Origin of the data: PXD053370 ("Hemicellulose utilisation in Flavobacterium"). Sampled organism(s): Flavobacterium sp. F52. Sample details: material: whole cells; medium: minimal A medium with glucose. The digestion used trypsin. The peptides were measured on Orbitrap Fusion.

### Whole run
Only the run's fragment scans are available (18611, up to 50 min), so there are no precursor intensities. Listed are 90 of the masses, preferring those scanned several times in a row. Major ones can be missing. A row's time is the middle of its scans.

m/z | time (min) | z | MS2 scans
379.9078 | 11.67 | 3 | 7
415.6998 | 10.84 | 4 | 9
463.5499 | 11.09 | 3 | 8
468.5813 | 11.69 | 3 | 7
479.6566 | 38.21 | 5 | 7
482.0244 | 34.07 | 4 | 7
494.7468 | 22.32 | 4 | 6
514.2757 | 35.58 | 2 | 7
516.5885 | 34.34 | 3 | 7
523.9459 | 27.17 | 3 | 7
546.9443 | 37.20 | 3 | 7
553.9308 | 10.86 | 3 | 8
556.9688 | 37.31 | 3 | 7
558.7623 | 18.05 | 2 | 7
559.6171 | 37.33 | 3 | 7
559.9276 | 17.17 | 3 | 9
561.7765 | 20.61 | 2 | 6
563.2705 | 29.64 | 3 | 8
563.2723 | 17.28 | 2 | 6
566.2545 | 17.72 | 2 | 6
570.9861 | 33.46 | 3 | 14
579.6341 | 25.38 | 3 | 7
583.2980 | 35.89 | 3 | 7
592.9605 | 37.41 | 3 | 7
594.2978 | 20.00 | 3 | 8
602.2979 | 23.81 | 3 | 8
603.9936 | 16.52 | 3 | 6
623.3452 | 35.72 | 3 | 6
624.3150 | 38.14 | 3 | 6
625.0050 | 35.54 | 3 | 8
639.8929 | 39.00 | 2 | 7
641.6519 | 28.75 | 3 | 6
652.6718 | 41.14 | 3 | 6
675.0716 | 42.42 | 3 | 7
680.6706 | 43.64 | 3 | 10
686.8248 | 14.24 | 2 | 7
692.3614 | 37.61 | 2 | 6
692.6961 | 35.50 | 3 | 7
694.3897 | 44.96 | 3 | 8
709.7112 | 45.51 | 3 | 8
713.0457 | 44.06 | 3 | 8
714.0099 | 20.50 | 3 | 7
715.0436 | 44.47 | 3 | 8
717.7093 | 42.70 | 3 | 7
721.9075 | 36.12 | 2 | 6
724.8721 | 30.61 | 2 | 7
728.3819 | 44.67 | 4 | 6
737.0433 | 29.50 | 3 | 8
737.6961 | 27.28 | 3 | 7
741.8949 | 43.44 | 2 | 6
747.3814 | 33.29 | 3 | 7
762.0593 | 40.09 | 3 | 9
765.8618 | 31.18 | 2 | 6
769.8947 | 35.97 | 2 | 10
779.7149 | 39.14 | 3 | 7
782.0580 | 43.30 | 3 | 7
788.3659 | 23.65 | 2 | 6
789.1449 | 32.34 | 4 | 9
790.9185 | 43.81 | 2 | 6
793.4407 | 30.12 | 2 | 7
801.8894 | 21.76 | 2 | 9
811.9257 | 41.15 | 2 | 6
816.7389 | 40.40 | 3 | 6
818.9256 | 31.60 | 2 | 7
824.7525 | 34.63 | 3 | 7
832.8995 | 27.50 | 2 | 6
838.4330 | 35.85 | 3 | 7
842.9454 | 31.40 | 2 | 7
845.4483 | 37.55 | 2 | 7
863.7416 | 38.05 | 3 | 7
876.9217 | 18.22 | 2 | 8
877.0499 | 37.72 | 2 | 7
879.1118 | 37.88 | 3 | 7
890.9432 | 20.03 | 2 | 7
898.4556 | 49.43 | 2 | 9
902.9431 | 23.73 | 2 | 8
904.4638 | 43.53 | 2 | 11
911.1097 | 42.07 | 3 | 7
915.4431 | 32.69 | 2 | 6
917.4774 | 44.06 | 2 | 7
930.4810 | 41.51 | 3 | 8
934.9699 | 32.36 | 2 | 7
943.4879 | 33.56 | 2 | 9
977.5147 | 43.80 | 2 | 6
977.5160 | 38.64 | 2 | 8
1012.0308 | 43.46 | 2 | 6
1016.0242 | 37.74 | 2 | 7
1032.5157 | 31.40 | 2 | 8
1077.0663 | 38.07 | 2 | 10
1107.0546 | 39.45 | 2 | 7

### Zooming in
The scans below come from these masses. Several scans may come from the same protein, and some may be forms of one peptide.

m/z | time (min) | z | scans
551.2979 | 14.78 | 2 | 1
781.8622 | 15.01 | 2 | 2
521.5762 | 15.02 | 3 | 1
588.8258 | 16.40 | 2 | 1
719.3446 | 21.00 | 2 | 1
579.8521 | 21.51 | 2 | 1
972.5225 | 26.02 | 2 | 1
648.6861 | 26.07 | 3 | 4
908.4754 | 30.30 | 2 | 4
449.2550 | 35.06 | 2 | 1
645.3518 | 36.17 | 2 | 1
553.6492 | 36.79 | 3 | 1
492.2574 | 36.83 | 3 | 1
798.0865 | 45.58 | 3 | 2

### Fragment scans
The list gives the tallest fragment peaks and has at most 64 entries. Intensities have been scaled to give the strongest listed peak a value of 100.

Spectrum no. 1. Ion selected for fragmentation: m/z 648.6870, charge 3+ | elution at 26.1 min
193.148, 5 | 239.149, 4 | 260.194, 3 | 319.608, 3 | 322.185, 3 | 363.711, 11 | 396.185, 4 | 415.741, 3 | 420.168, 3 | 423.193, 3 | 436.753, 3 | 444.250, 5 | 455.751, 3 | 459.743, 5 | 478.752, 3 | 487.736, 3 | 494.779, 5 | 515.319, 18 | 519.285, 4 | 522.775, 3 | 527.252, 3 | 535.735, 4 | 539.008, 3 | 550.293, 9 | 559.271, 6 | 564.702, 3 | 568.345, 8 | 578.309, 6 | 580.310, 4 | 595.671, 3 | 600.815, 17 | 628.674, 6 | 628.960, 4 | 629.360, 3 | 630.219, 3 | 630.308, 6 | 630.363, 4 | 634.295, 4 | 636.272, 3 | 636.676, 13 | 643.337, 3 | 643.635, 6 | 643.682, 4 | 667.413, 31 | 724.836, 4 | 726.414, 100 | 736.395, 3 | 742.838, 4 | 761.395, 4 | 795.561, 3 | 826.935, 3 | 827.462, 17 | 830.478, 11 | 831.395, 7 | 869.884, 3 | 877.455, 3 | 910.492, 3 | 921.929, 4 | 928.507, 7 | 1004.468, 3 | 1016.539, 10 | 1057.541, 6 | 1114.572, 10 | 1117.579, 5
Peak identities:
m/z 260.194: y2
m/z 515.319: y5
m/z 629.360: y6
m/z 726.414: y7
m/z 363.711: y7++
m/z 827.462: y8
m/z 928.507: y9
m/z 1057.541: y10
m/z 1114.572: y11
m/z 568.345: b5
m/z 667.413: b6
m/z 830.478: b7
m/z 415.741: b7++
m/z 444.250: b8++
m/z 1016.539: b9
m/z 1117.579: b10
m/z 910.492: y9-H2O
m/z 455.751: y9-H2O++
m/z 630.308: y12-H2O++
m/z 239.149: b2-H2O
m/z 550.293: b10-H2O++
m/z 600.815: b11-H2O++
m/z 396.185: internal-PNPS
m/z 580.310: internal-PNPSAL
First choice: KQPITVYGETTPNPSALK
ID confidence: 99%
Also possible: -
Source protein: NifU domain-containing protein (NU08_4033, A0A444VU59, Flavobacterium anhuiense)

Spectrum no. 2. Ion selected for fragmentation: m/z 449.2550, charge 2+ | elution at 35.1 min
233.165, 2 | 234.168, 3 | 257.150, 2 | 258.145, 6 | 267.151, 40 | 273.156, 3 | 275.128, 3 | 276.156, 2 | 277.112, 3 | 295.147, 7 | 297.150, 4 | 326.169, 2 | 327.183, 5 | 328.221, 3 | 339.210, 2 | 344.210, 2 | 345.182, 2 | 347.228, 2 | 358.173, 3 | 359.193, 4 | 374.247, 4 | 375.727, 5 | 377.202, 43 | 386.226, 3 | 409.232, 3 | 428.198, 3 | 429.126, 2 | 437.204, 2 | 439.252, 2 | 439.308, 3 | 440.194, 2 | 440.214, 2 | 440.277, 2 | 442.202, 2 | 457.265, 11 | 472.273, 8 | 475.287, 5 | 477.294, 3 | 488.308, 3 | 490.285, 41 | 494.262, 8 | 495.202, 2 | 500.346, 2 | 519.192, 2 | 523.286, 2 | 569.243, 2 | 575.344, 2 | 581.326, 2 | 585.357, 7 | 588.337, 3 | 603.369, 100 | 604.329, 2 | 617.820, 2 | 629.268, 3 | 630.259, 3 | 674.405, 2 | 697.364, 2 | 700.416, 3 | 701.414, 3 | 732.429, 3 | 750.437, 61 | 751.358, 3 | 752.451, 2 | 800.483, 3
Peak identities:
m/z 276.156: y2
m/z 377.202: y3
m/z 490.285: y4
m/z 603.369: y5
m/z 750.437: y6
m/z 375.727: y6++
m/z 295.147: b2
m/z 258.145: y2-H2O
m/z 359.193: y3-H2O
m/z 472.273: y4-H2O
m/z 585.357: y5-H2O
m/z 732.429: y6-H2O
m/z 267.151: a2
m/z 328.221: internal-ILT
m/z 457.265: internal-ILTE
m/z 475.287: internal-FILT
First choice: FFILTEK
ID confidence: 99%
Also possible: -

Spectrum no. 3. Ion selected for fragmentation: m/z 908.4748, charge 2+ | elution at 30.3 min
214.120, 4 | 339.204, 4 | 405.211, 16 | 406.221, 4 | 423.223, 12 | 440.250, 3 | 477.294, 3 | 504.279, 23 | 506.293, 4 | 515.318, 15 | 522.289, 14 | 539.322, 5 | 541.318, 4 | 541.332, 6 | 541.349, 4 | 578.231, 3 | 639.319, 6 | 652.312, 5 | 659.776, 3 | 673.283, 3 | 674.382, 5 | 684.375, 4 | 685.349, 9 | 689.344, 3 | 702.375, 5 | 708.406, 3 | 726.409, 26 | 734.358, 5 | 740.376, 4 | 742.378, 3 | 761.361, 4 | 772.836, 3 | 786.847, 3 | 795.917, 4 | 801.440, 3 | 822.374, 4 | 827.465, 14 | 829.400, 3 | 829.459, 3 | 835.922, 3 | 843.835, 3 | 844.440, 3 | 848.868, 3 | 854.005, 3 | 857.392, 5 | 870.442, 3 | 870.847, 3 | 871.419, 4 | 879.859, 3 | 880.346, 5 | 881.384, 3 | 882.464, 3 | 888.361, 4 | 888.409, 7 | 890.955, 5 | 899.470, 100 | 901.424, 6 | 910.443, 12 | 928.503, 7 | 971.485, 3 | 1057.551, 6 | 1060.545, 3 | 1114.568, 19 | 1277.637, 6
Relative to scan 1, this peptide measures about 128.10 Da lighter. Shared peaks include that scan's y5, y7, y8, y9, y10 and y11. Moved by the same mass: scan 1's b5 to 440.250 (b4 here), b6 to 539.322 (b5 here), b7 to 702.375 (b6 here).
Peak identities:
m/z 515.318: y5
m/z 726.409: y7
m/z 827.465: y8
m/z 928.503: y9
m/z 1057.551: y10
m/z 1114.568: y11
m/z 1277.637: y12
m/z 639.319: y12++
m/z 795.917: y15++
m/z 844.440: y16++
m/z 339.204: b3
m/z 440.250: b4
m/z 539.322: b5
m/z 702.375: b6
m/z 708.406: y7-H2O
m/z 835.922: y16-NH3++
m/z 423.223: b4-NH3
m/z 522.289: b5-NH3
m/z 684.375: b6-H2O
m/z 685.349: b6-NH3
m/z 742.378: b7-NH3
m/z 870.442: b8-H2O
m/z 871.419: b8-NH3
m/z 971.485: b9-H2O
m/z 674.382: a6
m/z 899.470: precursor-H2O++
First choice: QPITVYGETTPNPSALK
ID confidence: 99%
Also possible: -
Source protein: NifU domain-containing protein (NU08_4033, A0A444VU59, Flavobacterium anhuiense)

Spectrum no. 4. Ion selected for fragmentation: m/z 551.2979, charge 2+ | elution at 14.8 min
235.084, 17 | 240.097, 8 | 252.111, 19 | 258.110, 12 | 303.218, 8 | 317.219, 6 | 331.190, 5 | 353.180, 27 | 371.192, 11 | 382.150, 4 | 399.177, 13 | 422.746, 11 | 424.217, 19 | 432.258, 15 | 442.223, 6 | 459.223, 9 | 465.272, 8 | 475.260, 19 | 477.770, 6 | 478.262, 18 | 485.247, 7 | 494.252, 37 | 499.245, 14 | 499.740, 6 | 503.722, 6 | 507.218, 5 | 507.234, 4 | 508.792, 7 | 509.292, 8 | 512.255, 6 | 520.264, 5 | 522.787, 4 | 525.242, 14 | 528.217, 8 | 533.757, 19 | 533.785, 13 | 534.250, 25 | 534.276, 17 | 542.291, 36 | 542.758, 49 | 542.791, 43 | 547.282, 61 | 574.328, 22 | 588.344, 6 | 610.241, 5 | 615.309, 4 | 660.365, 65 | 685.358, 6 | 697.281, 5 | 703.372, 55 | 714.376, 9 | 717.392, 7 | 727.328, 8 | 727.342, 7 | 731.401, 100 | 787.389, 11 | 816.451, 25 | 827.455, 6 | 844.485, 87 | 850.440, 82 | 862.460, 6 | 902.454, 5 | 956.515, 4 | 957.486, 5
Peak identities:
m/z 432.258: y3
m/z 547.282: y4
m/z 660.365: y5
m/z 731.401: y6
m/z 844.485: y7
m/z 422.746: y7++
m/z 258.110: b2
m/z 371.192: b3
m/z 442.223: b4
m/z 714.376: y6-NH3
m/z 827.455: y7-NH3
m/z 477.770: y8-H2O++
m/z 478.262: y8-NH3++
m/z 240.097: b2-H2O
m/z 353.180: b3-H2O
m/z 424.217: b4-H2O
m/z 542.291: precursor-H2O++
m/z 542.791: precursor-H2O++ M+1
First choice: EQLAIDEKR
ID confidence: 99%
Also possible: -
Source protein: Outer membrane protein (SAMN02927916_0220, A0ABY0M5C9, Flavobacterium anhuiense)

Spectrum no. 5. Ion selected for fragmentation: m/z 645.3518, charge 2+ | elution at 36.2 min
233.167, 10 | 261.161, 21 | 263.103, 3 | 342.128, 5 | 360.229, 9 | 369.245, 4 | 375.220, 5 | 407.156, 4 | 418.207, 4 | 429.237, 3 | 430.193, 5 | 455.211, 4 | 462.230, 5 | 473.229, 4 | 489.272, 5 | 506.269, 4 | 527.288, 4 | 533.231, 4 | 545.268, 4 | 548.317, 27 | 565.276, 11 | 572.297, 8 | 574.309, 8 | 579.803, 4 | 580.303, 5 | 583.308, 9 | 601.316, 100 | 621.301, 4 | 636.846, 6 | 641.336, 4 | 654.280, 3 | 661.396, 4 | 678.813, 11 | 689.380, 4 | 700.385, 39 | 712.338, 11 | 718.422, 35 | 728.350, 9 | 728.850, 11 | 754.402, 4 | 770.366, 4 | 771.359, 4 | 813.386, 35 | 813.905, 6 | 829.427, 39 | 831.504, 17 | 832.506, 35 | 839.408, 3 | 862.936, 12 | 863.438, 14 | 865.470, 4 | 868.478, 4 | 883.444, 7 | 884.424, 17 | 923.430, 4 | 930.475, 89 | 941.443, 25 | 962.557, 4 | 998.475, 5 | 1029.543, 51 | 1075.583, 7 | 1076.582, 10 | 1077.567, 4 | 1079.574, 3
Peak identities:
m/z 375.220: y3
m/z 601.316: y5
m/z 700.385: y6
m/z 829.427: y7
m/z 930.475: y8
m/z 1029.543: y9
m/z 261.161: b2
m/z 360.229: b3
m/z 689.380: b6
m/z 583.308: y5-H2O
m/z 506.269: y9-H2O++
m/z 579.803: y10-H2O++
m/z 580.303: y10-NH3++
m/z 233.167: a2
m/z 636.846: precursor-NH3++
m/z 342.128: internal-PED
m/z 455.211: internal-EVPE
First choice: LFVTEVPEDLK
ID confidence: 99%
Also possible: -
Source protein: Hpt domain-containing protein (BB050_02580, A0A1G5I0S7, Flavobacterium anhuiense)
Looks chimeric with: AAANELGLPLYR [z=2] - y4 548.317, y5 661.396, y6 718.422, y7 831.504

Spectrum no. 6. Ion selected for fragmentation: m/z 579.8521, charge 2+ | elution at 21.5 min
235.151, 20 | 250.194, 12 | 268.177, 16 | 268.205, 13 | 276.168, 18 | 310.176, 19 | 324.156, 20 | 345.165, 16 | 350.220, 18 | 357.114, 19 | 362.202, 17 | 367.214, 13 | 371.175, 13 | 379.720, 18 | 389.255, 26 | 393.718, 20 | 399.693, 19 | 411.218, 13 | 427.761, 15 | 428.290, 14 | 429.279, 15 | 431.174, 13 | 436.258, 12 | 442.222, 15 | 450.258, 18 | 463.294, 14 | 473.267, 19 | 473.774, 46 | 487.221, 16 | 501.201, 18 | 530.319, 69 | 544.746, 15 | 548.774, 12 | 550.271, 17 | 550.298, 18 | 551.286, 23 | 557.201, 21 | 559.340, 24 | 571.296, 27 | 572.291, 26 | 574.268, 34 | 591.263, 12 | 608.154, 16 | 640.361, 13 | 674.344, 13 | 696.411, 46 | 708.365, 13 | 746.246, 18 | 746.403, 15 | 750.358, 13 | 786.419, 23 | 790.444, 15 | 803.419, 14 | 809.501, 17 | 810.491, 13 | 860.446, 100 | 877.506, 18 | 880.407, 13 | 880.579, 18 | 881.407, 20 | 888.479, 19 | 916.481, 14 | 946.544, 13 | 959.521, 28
Peak identities:
m/z 559.340: y5
m/z 696.411: y6
m/z 809.501: y7
m/z 946.544: y8
m/z 473.774: y8++
m/z 530.319: y9++
m/z 350.220: b3
m/z 463.294: b4
m/z 786.419: b7
m/z 393.718: b7++
m/z 450.258: b8++
First choice: VLHLHGELLK
ID confidence: 99%
Also possible: -
Source protein: NAD-dependent protein deacylase (cobB, A0ABY0LVU3, Flavobacterium anhuiense)

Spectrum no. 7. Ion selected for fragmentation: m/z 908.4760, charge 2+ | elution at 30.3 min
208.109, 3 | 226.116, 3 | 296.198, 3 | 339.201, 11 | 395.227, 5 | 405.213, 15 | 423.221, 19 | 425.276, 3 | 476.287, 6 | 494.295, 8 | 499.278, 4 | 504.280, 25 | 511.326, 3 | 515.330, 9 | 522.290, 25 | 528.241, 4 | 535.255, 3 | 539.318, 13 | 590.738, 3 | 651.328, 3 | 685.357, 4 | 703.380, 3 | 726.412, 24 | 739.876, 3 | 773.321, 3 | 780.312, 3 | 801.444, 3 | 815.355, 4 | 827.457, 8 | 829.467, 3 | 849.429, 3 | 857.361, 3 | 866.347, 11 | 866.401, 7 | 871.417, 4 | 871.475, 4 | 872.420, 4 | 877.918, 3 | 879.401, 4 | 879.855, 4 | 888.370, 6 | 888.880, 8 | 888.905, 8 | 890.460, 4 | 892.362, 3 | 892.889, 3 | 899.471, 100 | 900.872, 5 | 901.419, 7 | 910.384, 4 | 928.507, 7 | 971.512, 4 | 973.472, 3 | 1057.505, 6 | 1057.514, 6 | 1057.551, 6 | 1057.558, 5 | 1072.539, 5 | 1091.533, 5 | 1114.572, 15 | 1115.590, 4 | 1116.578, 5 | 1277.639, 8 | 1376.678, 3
Same precursor as scan 3 and at about the same time. Recurring here: that scan's b3, b5, y7, y8, y9, y10, y11 and y12.
Peak identities:
m/z 726.412: y7
m/z 827.457: y8
m/z 928.507: y9
m/z 1057.551: y10
m/z 1114.572: y11
m/z 1277.639: y12
m/z 226.116: b2
m/z 339.201: b3
m/z 539.318: b5
m/z 208.109: b2-H2O
m/z 423.221: b4-NH3
m/z 522.290: b5-NH3
m/z 685.357: b6-NH3
m/z 871.417: b8-NH3
m/z 1072.539: b10-H2O
m/z 511.326: a5
m/z 899.471: precursor-H2O++
m/z 872.420: b8-NH3 M+1
First choice: QPITVYGETTPNPSALK
ID confidence: 99%
Also possible: -
Source protein: NifU domain-containing protein (NU08_4033, A0A444VU59, Flavobacterium anhuiense)

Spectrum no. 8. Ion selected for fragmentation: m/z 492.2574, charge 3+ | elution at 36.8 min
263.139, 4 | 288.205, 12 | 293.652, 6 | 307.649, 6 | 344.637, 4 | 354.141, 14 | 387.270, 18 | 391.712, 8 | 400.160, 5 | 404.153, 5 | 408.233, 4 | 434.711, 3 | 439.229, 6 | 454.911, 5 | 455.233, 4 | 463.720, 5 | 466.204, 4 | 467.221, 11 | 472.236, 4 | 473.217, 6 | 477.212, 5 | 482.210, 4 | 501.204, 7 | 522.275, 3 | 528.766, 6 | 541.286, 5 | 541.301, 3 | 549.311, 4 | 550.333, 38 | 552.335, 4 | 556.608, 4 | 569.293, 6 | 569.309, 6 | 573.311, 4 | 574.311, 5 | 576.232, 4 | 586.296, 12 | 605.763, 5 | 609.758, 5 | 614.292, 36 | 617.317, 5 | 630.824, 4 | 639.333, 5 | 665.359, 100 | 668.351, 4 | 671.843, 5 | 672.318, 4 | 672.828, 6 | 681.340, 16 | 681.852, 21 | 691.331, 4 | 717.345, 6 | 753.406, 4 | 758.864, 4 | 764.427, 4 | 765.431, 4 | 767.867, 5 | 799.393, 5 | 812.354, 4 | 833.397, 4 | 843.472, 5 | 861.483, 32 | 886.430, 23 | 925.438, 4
Peak identities:
m/z 288.205: y2
m/z 387.270: y3
m/z 550.333: y4
m/z 665.359: y5
m/z 764.427: y6
m/z 861.483: y7
m/z 573.311: y9++
m/z 630.824: y10++
m/z 681.340: y11++
m/z 467.221: b4
m/z 614.292: b5
m/z 307.649: b5++
m/z 925.438: b8
m/z 843.472: y7-H2O
m/z 672.828: y11-NH3++
m/z 439.229: a4
m/z 586.296: a5
m/z 263.139: internal-YV
m/z 354.141: internal-TDH
m/z 400.160: internal-DHF
m/z 501.204: internal-TDHF
First choice: LTDHFPVDYVLR
ID confidence: 99%
Also possible: -
Source protein: Membrane protein YfhO (NU08_3632, A0A444VUG6, Flavobacterium anhuiense)

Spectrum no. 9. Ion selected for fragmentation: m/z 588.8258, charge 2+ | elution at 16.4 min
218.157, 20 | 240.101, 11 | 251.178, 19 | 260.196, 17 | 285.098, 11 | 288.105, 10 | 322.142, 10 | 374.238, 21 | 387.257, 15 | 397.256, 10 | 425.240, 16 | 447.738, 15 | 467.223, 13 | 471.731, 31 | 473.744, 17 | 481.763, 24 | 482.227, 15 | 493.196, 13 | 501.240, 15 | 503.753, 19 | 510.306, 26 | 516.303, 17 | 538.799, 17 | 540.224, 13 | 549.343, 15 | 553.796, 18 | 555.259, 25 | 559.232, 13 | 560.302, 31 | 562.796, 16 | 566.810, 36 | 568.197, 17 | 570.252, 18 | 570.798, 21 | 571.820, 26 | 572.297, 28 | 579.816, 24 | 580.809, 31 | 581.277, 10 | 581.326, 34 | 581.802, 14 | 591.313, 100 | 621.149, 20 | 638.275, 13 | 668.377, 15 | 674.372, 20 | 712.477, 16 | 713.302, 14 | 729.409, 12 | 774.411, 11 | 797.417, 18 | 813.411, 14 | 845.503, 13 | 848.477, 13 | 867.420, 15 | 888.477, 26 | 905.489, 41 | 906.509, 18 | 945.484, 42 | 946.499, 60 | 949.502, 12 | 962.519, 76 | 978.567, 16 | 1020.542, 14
Peak identities:
m/z 848.477: y7
m/z 962.519: y9
m/z 481.763: y9++
m/z 905.489: b9
m/z 510.306: y4-NH3
m/z 668.377: y6-NH3
m/z 888.477: y8-NH3
m/z 945.484: y9-NH3
m/z 579.816: precursor-H2O++
m/z 322.142: internal-YSA
First choice: TIGGYSAVRPR
ID confidence: 90%
Also possible: -
Source protein: Membrane protein YfhO (NU08_3632, A0A444VUG6, Flavobacterium anhuiense)

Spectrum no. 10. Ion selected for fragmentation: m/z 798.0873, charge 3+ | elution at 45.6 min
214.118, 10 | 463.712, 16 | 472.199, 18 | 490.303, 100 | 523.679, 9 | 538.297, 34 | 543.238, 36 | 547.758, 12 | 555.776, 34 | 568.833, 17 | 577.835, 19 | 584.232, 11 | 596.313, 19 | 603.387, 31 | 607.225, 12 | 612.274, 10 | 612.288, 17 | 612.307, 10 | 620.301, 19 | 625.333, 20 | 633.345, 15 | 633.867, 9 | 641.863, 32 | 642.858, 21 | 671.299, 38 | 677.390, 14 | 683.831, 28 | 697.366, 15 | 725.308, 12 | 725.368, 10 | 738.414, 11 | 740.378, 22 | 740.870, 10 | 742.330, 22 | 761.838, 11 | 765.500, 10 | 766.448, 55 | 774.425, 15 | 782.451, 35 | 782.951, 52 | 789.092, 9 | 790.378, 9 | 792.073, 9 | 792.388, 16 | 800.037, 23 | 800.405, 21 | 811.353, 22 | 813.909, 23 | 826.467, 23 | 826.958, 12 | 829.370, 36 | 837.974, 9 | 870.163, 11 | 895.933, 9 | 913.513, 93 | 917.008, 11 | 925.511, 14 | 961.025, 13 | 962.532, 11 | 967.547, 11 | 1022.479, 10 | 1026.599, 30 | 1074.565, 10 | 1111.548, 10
Peak identities:
m/z 490.303: y4
m/z 603.387: y5
m/z 766.448: y6
m/z 913.513: y7
m/z 1026.599: y8
m/z 577.835: y9++
m/z 641.863: y10++
m/z 677.390: y11++
m/z 782.451: y13++
m/z 925.511: y16++
m/z 961.025: y17++
m/z 472.199: b4
m/z 543.238: b5
m/z 671.299: b6
m/z 742.330: b7
m/z 829.370: b8
m/z 633.345: y10-NH3++
m/z 917.008: y16-NH3++
m/z 1074.565: y19-NH3++
m/z 725.308: b7-NH3
m/z 811.353: b8-H2O
m/z 1022.479: b10-NH3
m/z 792.073: precursor-H2O+++
m/z 538.297: internal-PLAQQ
m/z 782.951: y13++ M+1
First choice: NIDEAQASPLAQQLFYLPFVK
ID confidence: 99%
Also possible: -
Source protein: NifU domain-containing protein (NU08_4033, A0A444VU59, Flavobacterium anhuiense)

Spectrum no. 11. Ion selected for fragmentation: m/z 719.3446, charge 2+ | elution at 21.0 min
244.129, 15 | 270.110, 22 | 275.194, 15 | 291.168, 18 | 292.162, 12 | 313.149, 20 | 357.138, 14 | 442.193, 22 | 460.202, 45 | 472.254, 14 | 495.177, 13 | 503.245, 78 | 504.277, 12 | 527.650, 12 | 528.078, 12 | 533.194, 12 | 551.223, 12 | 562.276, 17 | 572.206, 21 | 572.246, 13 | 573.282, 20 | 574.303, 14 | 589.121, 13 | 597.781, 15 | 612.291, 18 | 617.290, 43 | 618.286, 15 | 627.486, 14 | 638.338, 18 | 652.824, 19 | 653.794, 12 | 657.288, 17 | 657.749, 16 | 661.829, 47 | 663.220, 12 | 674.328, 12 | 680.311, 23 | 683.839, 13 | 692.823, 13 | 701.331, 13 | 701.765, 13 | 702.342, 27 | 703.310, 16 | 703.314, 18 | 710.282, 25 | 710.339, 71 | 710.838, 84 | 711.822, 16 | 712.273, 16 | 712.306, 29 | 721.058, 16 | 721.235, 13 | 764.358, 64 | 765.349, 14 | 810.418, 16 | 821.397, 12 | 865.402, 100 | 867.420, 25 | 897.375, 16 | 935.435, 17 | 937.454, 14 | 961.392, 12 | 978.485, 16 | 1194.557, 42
Peak identities:
m/z 291.168: y3
m/z 503.245: y5
m/z 617.290: y6
m/z 764.358: y7
m/z 865.402: y8
m/z 978.485: y9
m/z 1194.557: y11
m/z 597.781: y11++
m/z 661.829: y12++
m/z 244.129: b2
m/z 460.202: b4
m/z 573.282: b5
m/z 674.328: b6
m/z 821.397: b7
m/z 935.435: b8
m/z 652.824: y12-H2O++
m/z 313.149: b3-H2O
m/z 442.193: b4-H2O
m/z 710.339: precursor-H2O++
m/z 710.838: precursor-NH3++
m/z 357.138: internal-PDGS
First choice: DKSELTFNPDGSK
ID confidence: 99%
Also possible: -
Source protein: Membrane protein YfhO (NU08_3632, A0A444VUG6, Flavobacterium anhuiense)

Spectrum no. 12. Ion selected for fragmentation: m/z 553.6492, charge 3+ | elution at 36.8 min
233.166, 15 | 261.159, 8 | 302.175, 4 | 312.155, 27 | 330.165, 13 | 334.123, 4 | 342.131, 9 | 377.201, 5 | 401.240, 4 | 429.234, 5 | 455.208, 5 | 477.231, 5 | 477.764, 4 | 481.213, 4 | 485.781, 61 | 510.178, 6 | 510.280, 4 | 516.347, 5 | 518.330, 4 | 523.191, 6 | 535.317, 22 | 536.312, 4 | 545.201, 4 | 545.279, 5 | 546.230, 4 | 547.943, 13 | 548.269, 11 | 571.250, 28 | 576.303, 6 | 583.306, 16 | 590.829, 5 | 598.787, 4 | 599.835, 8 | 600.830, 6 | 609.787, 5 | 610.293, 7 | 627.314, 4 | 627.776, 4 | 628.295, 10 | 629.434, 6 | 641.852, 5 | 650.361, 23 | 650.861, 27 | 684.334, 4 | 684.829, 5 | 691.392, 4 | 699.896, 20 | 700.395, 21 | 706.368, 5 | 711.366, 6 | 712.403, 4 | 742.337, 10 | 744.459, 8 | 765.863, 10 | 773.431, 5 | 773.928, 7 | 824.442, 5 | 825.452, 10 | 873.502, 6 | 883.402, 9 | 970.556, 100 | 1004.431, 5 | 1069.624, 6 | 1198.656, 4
Relative to scan 5, the neutral mass is about 369.24 Da heavier. Shared peaks include that scan's b2. Shifted by that mass: scan 5's y3 to 744.459 (y6 here), y5 to 970.556 (y8 here), y6 to 1069.624 (y9 here), y7 to 1198.656 (y10 here).
Peak identities:
m/z 516.347: y4
m/z 629.434: y5
m/z 744.459: y6
m/z 873.502: y7
m/z 970.556: y8
m/z 485.781: y8++
m/z 1069.624: y9
m/z 535.317: y9++
m/z 1198.656: y10
m/z 599.835: y10++
m/z 650.361: y11++
m/z 699.896: y12++
m/z 773.431: y13++
m/z 261.159: b2
m/z 590.829: y10-H2O++
m/z 641.852: y11-NH3++
m/z 233.166: a2
m/z 312.155: internal-VTE-H2O
m/z 330.165: internal-VTE
m/z 342.131: internal-PED
m/z 429.234: internal-VTEV
m/z 477.231: internal-FVTE
m/z 583.306: internal-PEDLK
m/z 711.366: internal-PEDLKQ
m/z 650.861: y11++ M+1
m/z 700.395: y12++ M+1
m/z 773.928: y13++ M+1
First choice: LFVTEVPEDLKQIK
ID confidence: 99%
Also possible: -
Source protein: Hpt domain-containing protein (BB050_02580, A0A1G5I0S7, Flavobacterium anhuiense)

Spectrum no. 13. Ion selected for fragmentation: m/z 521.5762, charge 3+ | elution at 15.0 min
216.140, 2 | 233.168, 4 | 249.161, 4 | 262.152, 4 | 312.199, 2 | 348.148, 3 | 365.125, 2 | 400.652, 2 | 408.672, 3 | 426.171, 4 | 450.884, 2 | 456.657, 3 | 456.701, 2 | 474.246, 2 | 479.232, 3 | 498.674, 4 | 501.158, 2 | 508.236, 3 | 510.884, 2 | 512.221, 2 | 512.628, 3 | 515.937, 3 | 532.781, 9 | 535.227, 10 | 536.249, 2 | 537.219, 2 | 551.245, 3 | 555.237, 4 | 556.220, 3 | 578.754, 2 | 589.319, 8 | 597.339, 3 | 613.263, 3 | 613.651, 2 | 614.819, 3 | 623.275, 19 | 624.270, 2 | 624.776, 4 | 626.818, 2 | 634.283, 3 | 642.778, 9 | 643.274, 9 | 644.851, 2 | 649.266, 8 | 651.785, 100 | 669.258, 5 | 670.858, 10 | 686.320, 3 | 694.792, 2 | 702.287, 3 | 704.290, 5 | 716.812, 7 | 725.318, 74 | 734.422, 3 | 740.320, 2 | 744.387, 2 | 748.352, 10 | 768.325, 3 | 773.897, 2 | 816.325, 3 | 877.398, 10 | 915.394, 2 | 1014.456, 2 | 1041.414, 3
Peak identities:
m/z 262.152: y2
m/z 748.352: y7
m/z 877.398: y8
m/z 1014.456: y9
m/z 551.245: y10++
m/z 623.275: y12++
m/z 651.785: y13++
m/z 725.318: y14++
m/z 686.320: b7
m/z 643.274: y13-NH3++
m/z 716.812: y14-NH3++
m/z 456.701: b9-NH3++
m/z 642.778: b13-NH3++
m/z 233.168: a2
First choice: IFGGSSHENVGTDSR
ID confidence: 99%
Also possible: -
Source protein: Membrane protein YfhO (NU08_3632, A0A444VUG6, Flavobacterium anhuiense)

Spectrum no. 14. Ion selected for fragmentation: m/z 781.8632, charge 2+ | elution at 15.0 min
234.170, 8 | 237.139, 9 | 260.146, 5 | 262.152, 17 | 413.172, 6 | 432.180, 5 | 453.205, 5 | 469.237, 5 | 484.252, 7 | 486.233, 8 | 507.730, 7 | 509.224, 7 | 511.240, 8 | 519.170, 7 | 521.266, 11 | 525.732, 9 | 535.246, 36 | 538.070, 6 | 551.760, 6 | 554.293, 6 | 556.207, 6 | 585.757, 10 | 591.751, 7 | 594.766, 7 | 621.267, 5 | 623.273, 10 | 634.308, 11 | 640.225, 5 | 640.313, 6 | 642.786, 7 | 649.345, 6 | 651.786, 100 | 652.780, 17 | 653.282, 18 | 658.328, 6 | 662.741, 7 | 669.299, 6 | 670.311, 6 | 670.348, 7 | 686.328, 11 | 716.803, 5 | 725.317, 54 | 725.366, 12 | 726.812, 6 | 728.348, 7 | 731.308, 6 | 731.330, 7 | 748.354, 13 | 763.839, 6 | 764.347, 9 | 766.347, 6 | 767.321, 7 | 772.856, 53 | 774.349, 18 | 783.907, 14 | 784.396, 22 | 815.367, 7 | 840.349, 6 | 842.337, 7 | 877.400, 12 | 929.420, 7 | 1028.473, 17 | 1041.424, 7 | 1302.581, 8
Same neutral mass as scan 13, in a different charge state and at about the same time. Shared peaks include that scan's b7, y2, y7, y8, y12++, y13++ and y14++.
Peak identities:
m/z 262.152: y2
m/z 535.246: y5
m/z 634.308: y6
m/z 748.354: y7
m/z 877.400: y8
m/z 507.730: y9++
m/z 594.766: y11++
m/z 623.273: y12++
m/z 1302.581: y13
m/z 651.786: y13++
m/z 725.317: y14++
m/z 686.328: b7
m/z 815.367: b8
m/z 929.420: b9
m/z 1028.473: b10
m/z 731.330: y7-NH3
m/z 585.757: y11-H2O++
m/z 716.803: y14-NH3++
m/z 642.786: b13-NH3++
m/z 658.328: a7
m/z 772.856: precursor-H2O++
First choice: IFGGSSHENVGTDSR
ID confidence: 99%
Also possible: -
Source protein: Membrane protein YfhO (NU08_3632, A0A444VUG6, Flavobacterium anhuiense)

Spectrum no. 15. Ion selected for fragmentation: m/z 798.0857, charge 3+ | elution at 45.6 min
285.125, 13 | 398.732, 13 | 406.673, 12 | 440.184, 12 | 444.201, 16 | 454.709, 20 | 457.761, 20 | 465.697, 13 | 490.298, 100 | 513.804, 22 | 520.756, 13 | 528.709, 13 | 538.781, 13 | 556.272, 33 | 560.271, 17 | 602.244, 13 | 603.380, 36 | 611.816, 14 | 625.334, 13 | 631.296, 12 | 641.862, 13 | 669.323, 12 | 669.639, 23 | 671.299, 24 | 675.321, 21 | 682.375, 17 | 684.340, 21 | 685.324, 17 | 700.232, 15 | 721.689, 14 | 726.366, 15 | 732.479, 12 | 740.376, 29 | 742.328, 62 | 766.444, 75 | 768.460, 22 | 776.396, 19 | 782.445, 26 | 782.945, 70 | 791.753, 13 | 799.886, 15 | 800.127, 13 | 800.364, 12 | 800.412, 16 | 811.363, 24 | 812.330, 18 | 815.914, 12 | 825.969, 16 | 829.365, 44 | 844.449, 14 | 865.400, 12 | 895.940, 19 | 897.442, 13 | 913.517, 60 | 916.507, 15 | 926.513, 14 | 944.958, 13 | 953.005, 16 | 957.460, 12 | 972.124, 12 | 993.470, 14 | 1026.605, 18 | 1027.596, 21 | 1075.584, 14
Same precursor as scan 10 and at about the same time. The peaks in common include scan 10's b8, y4, y5, y6, y7, y8, y10++ and y13++.
Peak identities:
m/z 490.298: y4
m/z 603.380: y5
m/z 766.444: y6
m/z 913.517: y7
m/z 1026.605: y8
m/z 513.804: y8++
m/z 641.862: y10++
m/z 782.445: y13++
m/z 825.969: y14++
m/z 671.299: b6
m/z 742.328: b7
m/z 829.365: b8
m/z 916.507: y16-H2O++
m/z 811.363: b8-H2O
m/z 812.330: b8-NH3
First choice: NIDEAQASPLAQQLFYLPFVK
ID confidence: 90%
Also possible: -
Source protein: NifU domain-containing protein (NU08_4033, A0A444VU59, Flavobacterium anhuiense)

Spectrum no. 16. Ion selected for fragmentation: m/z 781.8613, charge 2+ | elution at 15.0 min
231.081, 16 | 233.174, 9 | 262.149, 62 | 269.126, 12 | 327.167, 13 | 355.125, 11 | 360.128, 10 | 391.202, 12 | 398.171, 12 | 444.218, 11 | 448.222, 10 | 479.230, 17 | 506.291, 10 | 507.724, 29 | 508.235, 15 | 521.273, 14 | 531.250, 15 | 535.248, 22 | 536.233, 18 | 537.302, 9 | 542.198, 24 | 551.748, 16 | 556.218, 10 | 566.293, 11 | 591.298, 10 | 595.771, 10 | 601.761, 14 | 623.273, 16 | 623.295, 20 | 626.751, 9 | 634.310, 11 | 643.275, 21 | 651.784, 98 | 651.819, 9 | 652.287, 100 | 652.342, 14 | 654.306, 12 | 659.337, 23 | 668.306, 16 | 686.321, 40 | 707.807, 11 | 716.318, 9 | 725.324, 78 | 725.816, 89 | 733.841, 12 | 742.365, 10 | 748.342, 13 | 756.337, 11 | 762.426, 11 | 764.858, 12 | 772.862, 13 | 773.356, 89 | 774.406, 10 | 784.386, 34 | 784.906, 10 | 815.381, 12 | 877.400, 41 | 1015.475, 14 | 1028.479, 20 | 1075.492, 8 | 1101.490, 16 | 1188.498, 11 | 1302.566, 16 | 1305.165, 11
The same neutral mass as scan 13, in a different charge state and at about the same time. Shared peaks include that scan's b7, y2, y8, y12++, y13++ and y14++.
Peak identities:
m/z 262.149: y2
m/z 535.248: y5
m/z 634.310: y6
m/z 877.400: y8
m/z 507.724: y9++
m/z 1101.490: y10
m/z 623.273: y12++
m/z 1302.566: y13
m/z 651.784: y13++
m/z 725.324: y14++
m/z 686.321: b7
m/z 815.381: b8
m/z 1028.479: b10
m/z 643.275: y13-NH3++
m/z 716.318: y14-H2O++
m/z 444.218: b5-H2O
m/z 531.250: b6-H2O
m/z 668.306: b7-H2O
m/z 772.862: precursor-H2O++
m/z 773.356: precursor-NH3++
m/z 652.287: y13++ M+1
First choice: IFGGSSHENVGTDSR
ID confidence: 99%
Also possible: -
Source protein: Membrane protein YfhO (NU08_3632, A0A444VUG6, Flavobacterium anhuiense)

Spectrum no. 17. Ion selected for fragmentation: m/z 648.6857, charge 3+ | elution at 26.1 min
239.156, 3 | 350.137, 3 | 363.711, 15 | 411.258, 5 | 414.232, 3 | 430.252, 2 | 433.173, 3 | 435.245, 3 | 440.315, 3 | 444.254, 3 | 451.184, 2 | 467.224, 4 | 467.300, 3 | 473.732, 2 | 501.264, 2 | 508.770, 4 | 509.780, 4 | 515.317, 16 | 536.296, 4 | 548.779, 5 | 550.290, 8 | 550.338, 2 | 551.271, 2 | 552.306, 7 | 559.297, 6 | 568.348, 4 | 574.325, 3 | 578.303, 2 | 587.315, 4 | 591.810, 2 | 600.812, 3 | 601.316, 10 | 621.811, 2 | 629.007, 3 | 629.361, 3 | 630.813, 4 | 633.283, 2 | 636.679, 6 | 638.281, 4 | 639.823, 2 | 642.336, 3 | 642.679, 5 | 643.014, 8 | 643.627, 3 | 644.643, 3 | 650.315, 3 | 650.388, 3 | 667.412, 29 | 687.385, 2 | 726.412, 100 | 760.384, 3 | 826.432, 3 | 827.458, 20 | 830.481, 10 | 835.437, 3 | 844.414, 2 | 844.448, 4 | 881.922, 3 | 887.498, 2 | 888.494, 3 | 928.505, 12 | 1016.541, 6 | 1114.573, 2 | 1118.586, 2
Same precursor as scan 1 and at about the same time. Recurring here: scan 1's b9, y5, y6, y7, y7++, y8, y9 and y11.
Peak identities:
m/z 515.317: y5
m/z 629.361: y6
m/z 726.412: y7
m/z 363.711: y7++
m/z 827.458: y8
m/z 414.232: y8++
m/z 928.505: y9
m/z 1114.573: y11
m/z 844.448: y16++
m/z 467.300: b4
m/z 568.348: b5
m/z 667.412: b6
m/z 830.481: b7
m/z 887.498: b8
m/z 444.254: b8++
m/z 1016.541: b9
m/z 508.770: b9++
m/z 559.297: b10++
m/z 548.779: y11-H2O++
m/z 630.813: y12-NH3++
m/z 835.437: y16-H2O++
m/z 550.338: b5-H2O
m/z 650.388: b6-NH3
m/z 435.245: b8-H2O++
m/z 550.290: b10-H2O++
m/z 600.812: b11-H2O++
m/z 601.316: b11-NH3++
m/z 642.679: precursor-H2O+++
m/z 643.014: precursor-NH3+++
m/z 350.137: internal-YGE
m/z 411.258: internal-PITV
m/z 451.184: internal-YGET
m/z 467.224: internal-PNPSA
m/z 574.325: internal-PITVY
m/z 888.494: b8 M+1
First choice: KQPITVYGETTPNPSALK
ID confidence: 99%
Also possible: -
Source protein: NifU domain-containing protein (NU08_4033, A0A444VU59, Flavobacterium anhuiense)

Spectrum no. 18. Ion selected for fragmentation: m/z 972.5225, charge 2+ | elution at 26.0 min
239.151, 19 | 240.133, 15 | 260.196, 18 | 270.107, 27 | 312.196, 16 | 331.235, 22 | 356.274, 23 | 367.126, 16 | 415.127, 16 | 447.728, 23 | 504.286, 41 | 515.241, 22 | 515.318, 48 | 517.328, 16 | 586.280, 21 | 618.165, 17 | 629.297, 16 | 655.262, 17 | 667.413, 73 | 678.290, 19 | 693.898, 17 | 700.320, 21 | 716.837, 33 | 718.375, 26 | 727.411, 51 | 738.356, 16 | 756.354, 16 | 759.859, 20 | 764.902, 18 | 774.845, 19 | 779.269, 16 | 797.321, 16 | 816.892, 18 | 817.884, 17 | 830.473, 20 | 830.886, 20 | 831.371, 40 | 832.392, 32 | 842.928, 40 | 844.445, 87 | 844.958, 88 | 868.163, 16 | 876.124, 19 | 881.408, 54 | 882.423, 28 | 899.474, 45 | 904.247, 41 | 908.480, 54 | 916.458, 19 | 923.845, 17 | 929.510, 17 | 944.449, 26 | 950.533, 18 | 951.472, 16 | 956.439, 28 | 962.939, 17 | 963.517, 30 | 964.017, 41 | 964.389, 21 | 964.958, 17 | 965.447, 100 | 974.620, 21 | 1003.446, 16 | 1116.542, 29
The same neutral mass as scan 17, at another charge and at about the same time. Recurring here: scan 17's b6, b7, y5 and y16++.
Peak identities:
m/z 260.196: y2
m/z 331.235: y3
m/z 515.318: y5
m/z 844.445: y16++
m/z 908.480: y17++
m/z 667.413: b6
m/z 830.473: b7
m/z 842.928: b16++
m/z 899.474: b17++
m/z 239.151: b2-H2O
m/z 240.133: b2-NH3
m/z 963.517: precursor-H2O++
m/z 964.017: precursor-NH3++
First choice: KQPITVYGETTPNPSALK
ID confidence: 90%
Also possible: -
Source protein: NifU domain-containing protein (NU08_4033, A0A444VU59, Flavobacterium anhuiense)

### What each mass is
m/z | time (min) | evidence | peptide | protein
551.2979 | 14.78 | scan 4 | EQLAIDEKR | Outer membrane protein (A0ABY0M5C9)
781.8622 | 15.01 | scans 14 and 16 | IFGGSSHENVGTDSR | Membrane protein YfhO (A0A444VUG6)
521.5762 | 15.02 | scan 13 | IFGGSSHENVGTDSR | Membrane protein YfhO (A0A444VUG6)
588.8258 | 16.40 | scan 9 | TIGGYSAVRPR | Membrane protein YfhO (A0A444VUG6)
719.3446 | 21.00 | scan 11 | DKSELTFNPDGSK | Membrane protein YfhO (A0A444VUG6)
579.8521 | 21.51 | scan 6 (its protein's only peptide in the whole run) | VLHLHGELLK | cobB (rests on one peptide)
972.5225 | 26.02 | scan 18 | KQPITVYGETTPNPSALK | NifU domain-containing protein (A0A444VU59)
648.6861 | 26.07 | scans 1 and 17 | KQPITVYGETTPNPSALK | NifU domain-containing protein (A0A444VU59)
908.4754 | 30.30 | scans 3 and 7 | QPITVYGETTPNPSALK | NifU domain-containing protein (A0A444VU59)
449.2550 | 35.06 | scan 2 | FFILTEK | -
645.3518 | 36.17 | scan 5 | LFVTEVPEDLK | Hpt domain-containing protein (A0A1G5I0S7)
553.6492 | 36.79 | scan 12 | LFVTEVPEDLKQIK | Hpt domain-containing protein (A0A1G5I0S7)
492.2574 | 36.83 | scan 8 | LTDHFPVDYVLR | Membrane protein YfhO (A0A444VUG6)
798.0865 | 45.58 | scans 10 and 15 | NIDEAQASPLAQQLFYLPFVK | NifU domain-containing protein (A0A444VU59)

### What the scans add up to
- Scans 1, 3, 7, 10, 15, 17 and 18: 3 peptides of NifU domain-containing protein (NU08_4033, A0A444VU59, Flavobacterium anhuiense). These scans cover residues 33-53 and 103-120 of its 299 residues.
- Scans 5 and 12: 2 peptides of Hpt domain-containing protein (BB050_02580, A0A1G5I0S7, Flavobacterium anhuiense). These scans cover residues 27-40 of its 114 residues.
- Scans 8, 9, 11, 13, 14 and 16: 4 peptides of Membrane protein YfhO (NU08_3632, A0A444VUG6, Flavobacterium anhuiense). These scans cover residues 253-265, 295-309, 594-604 and 746-757 of its 814 residues.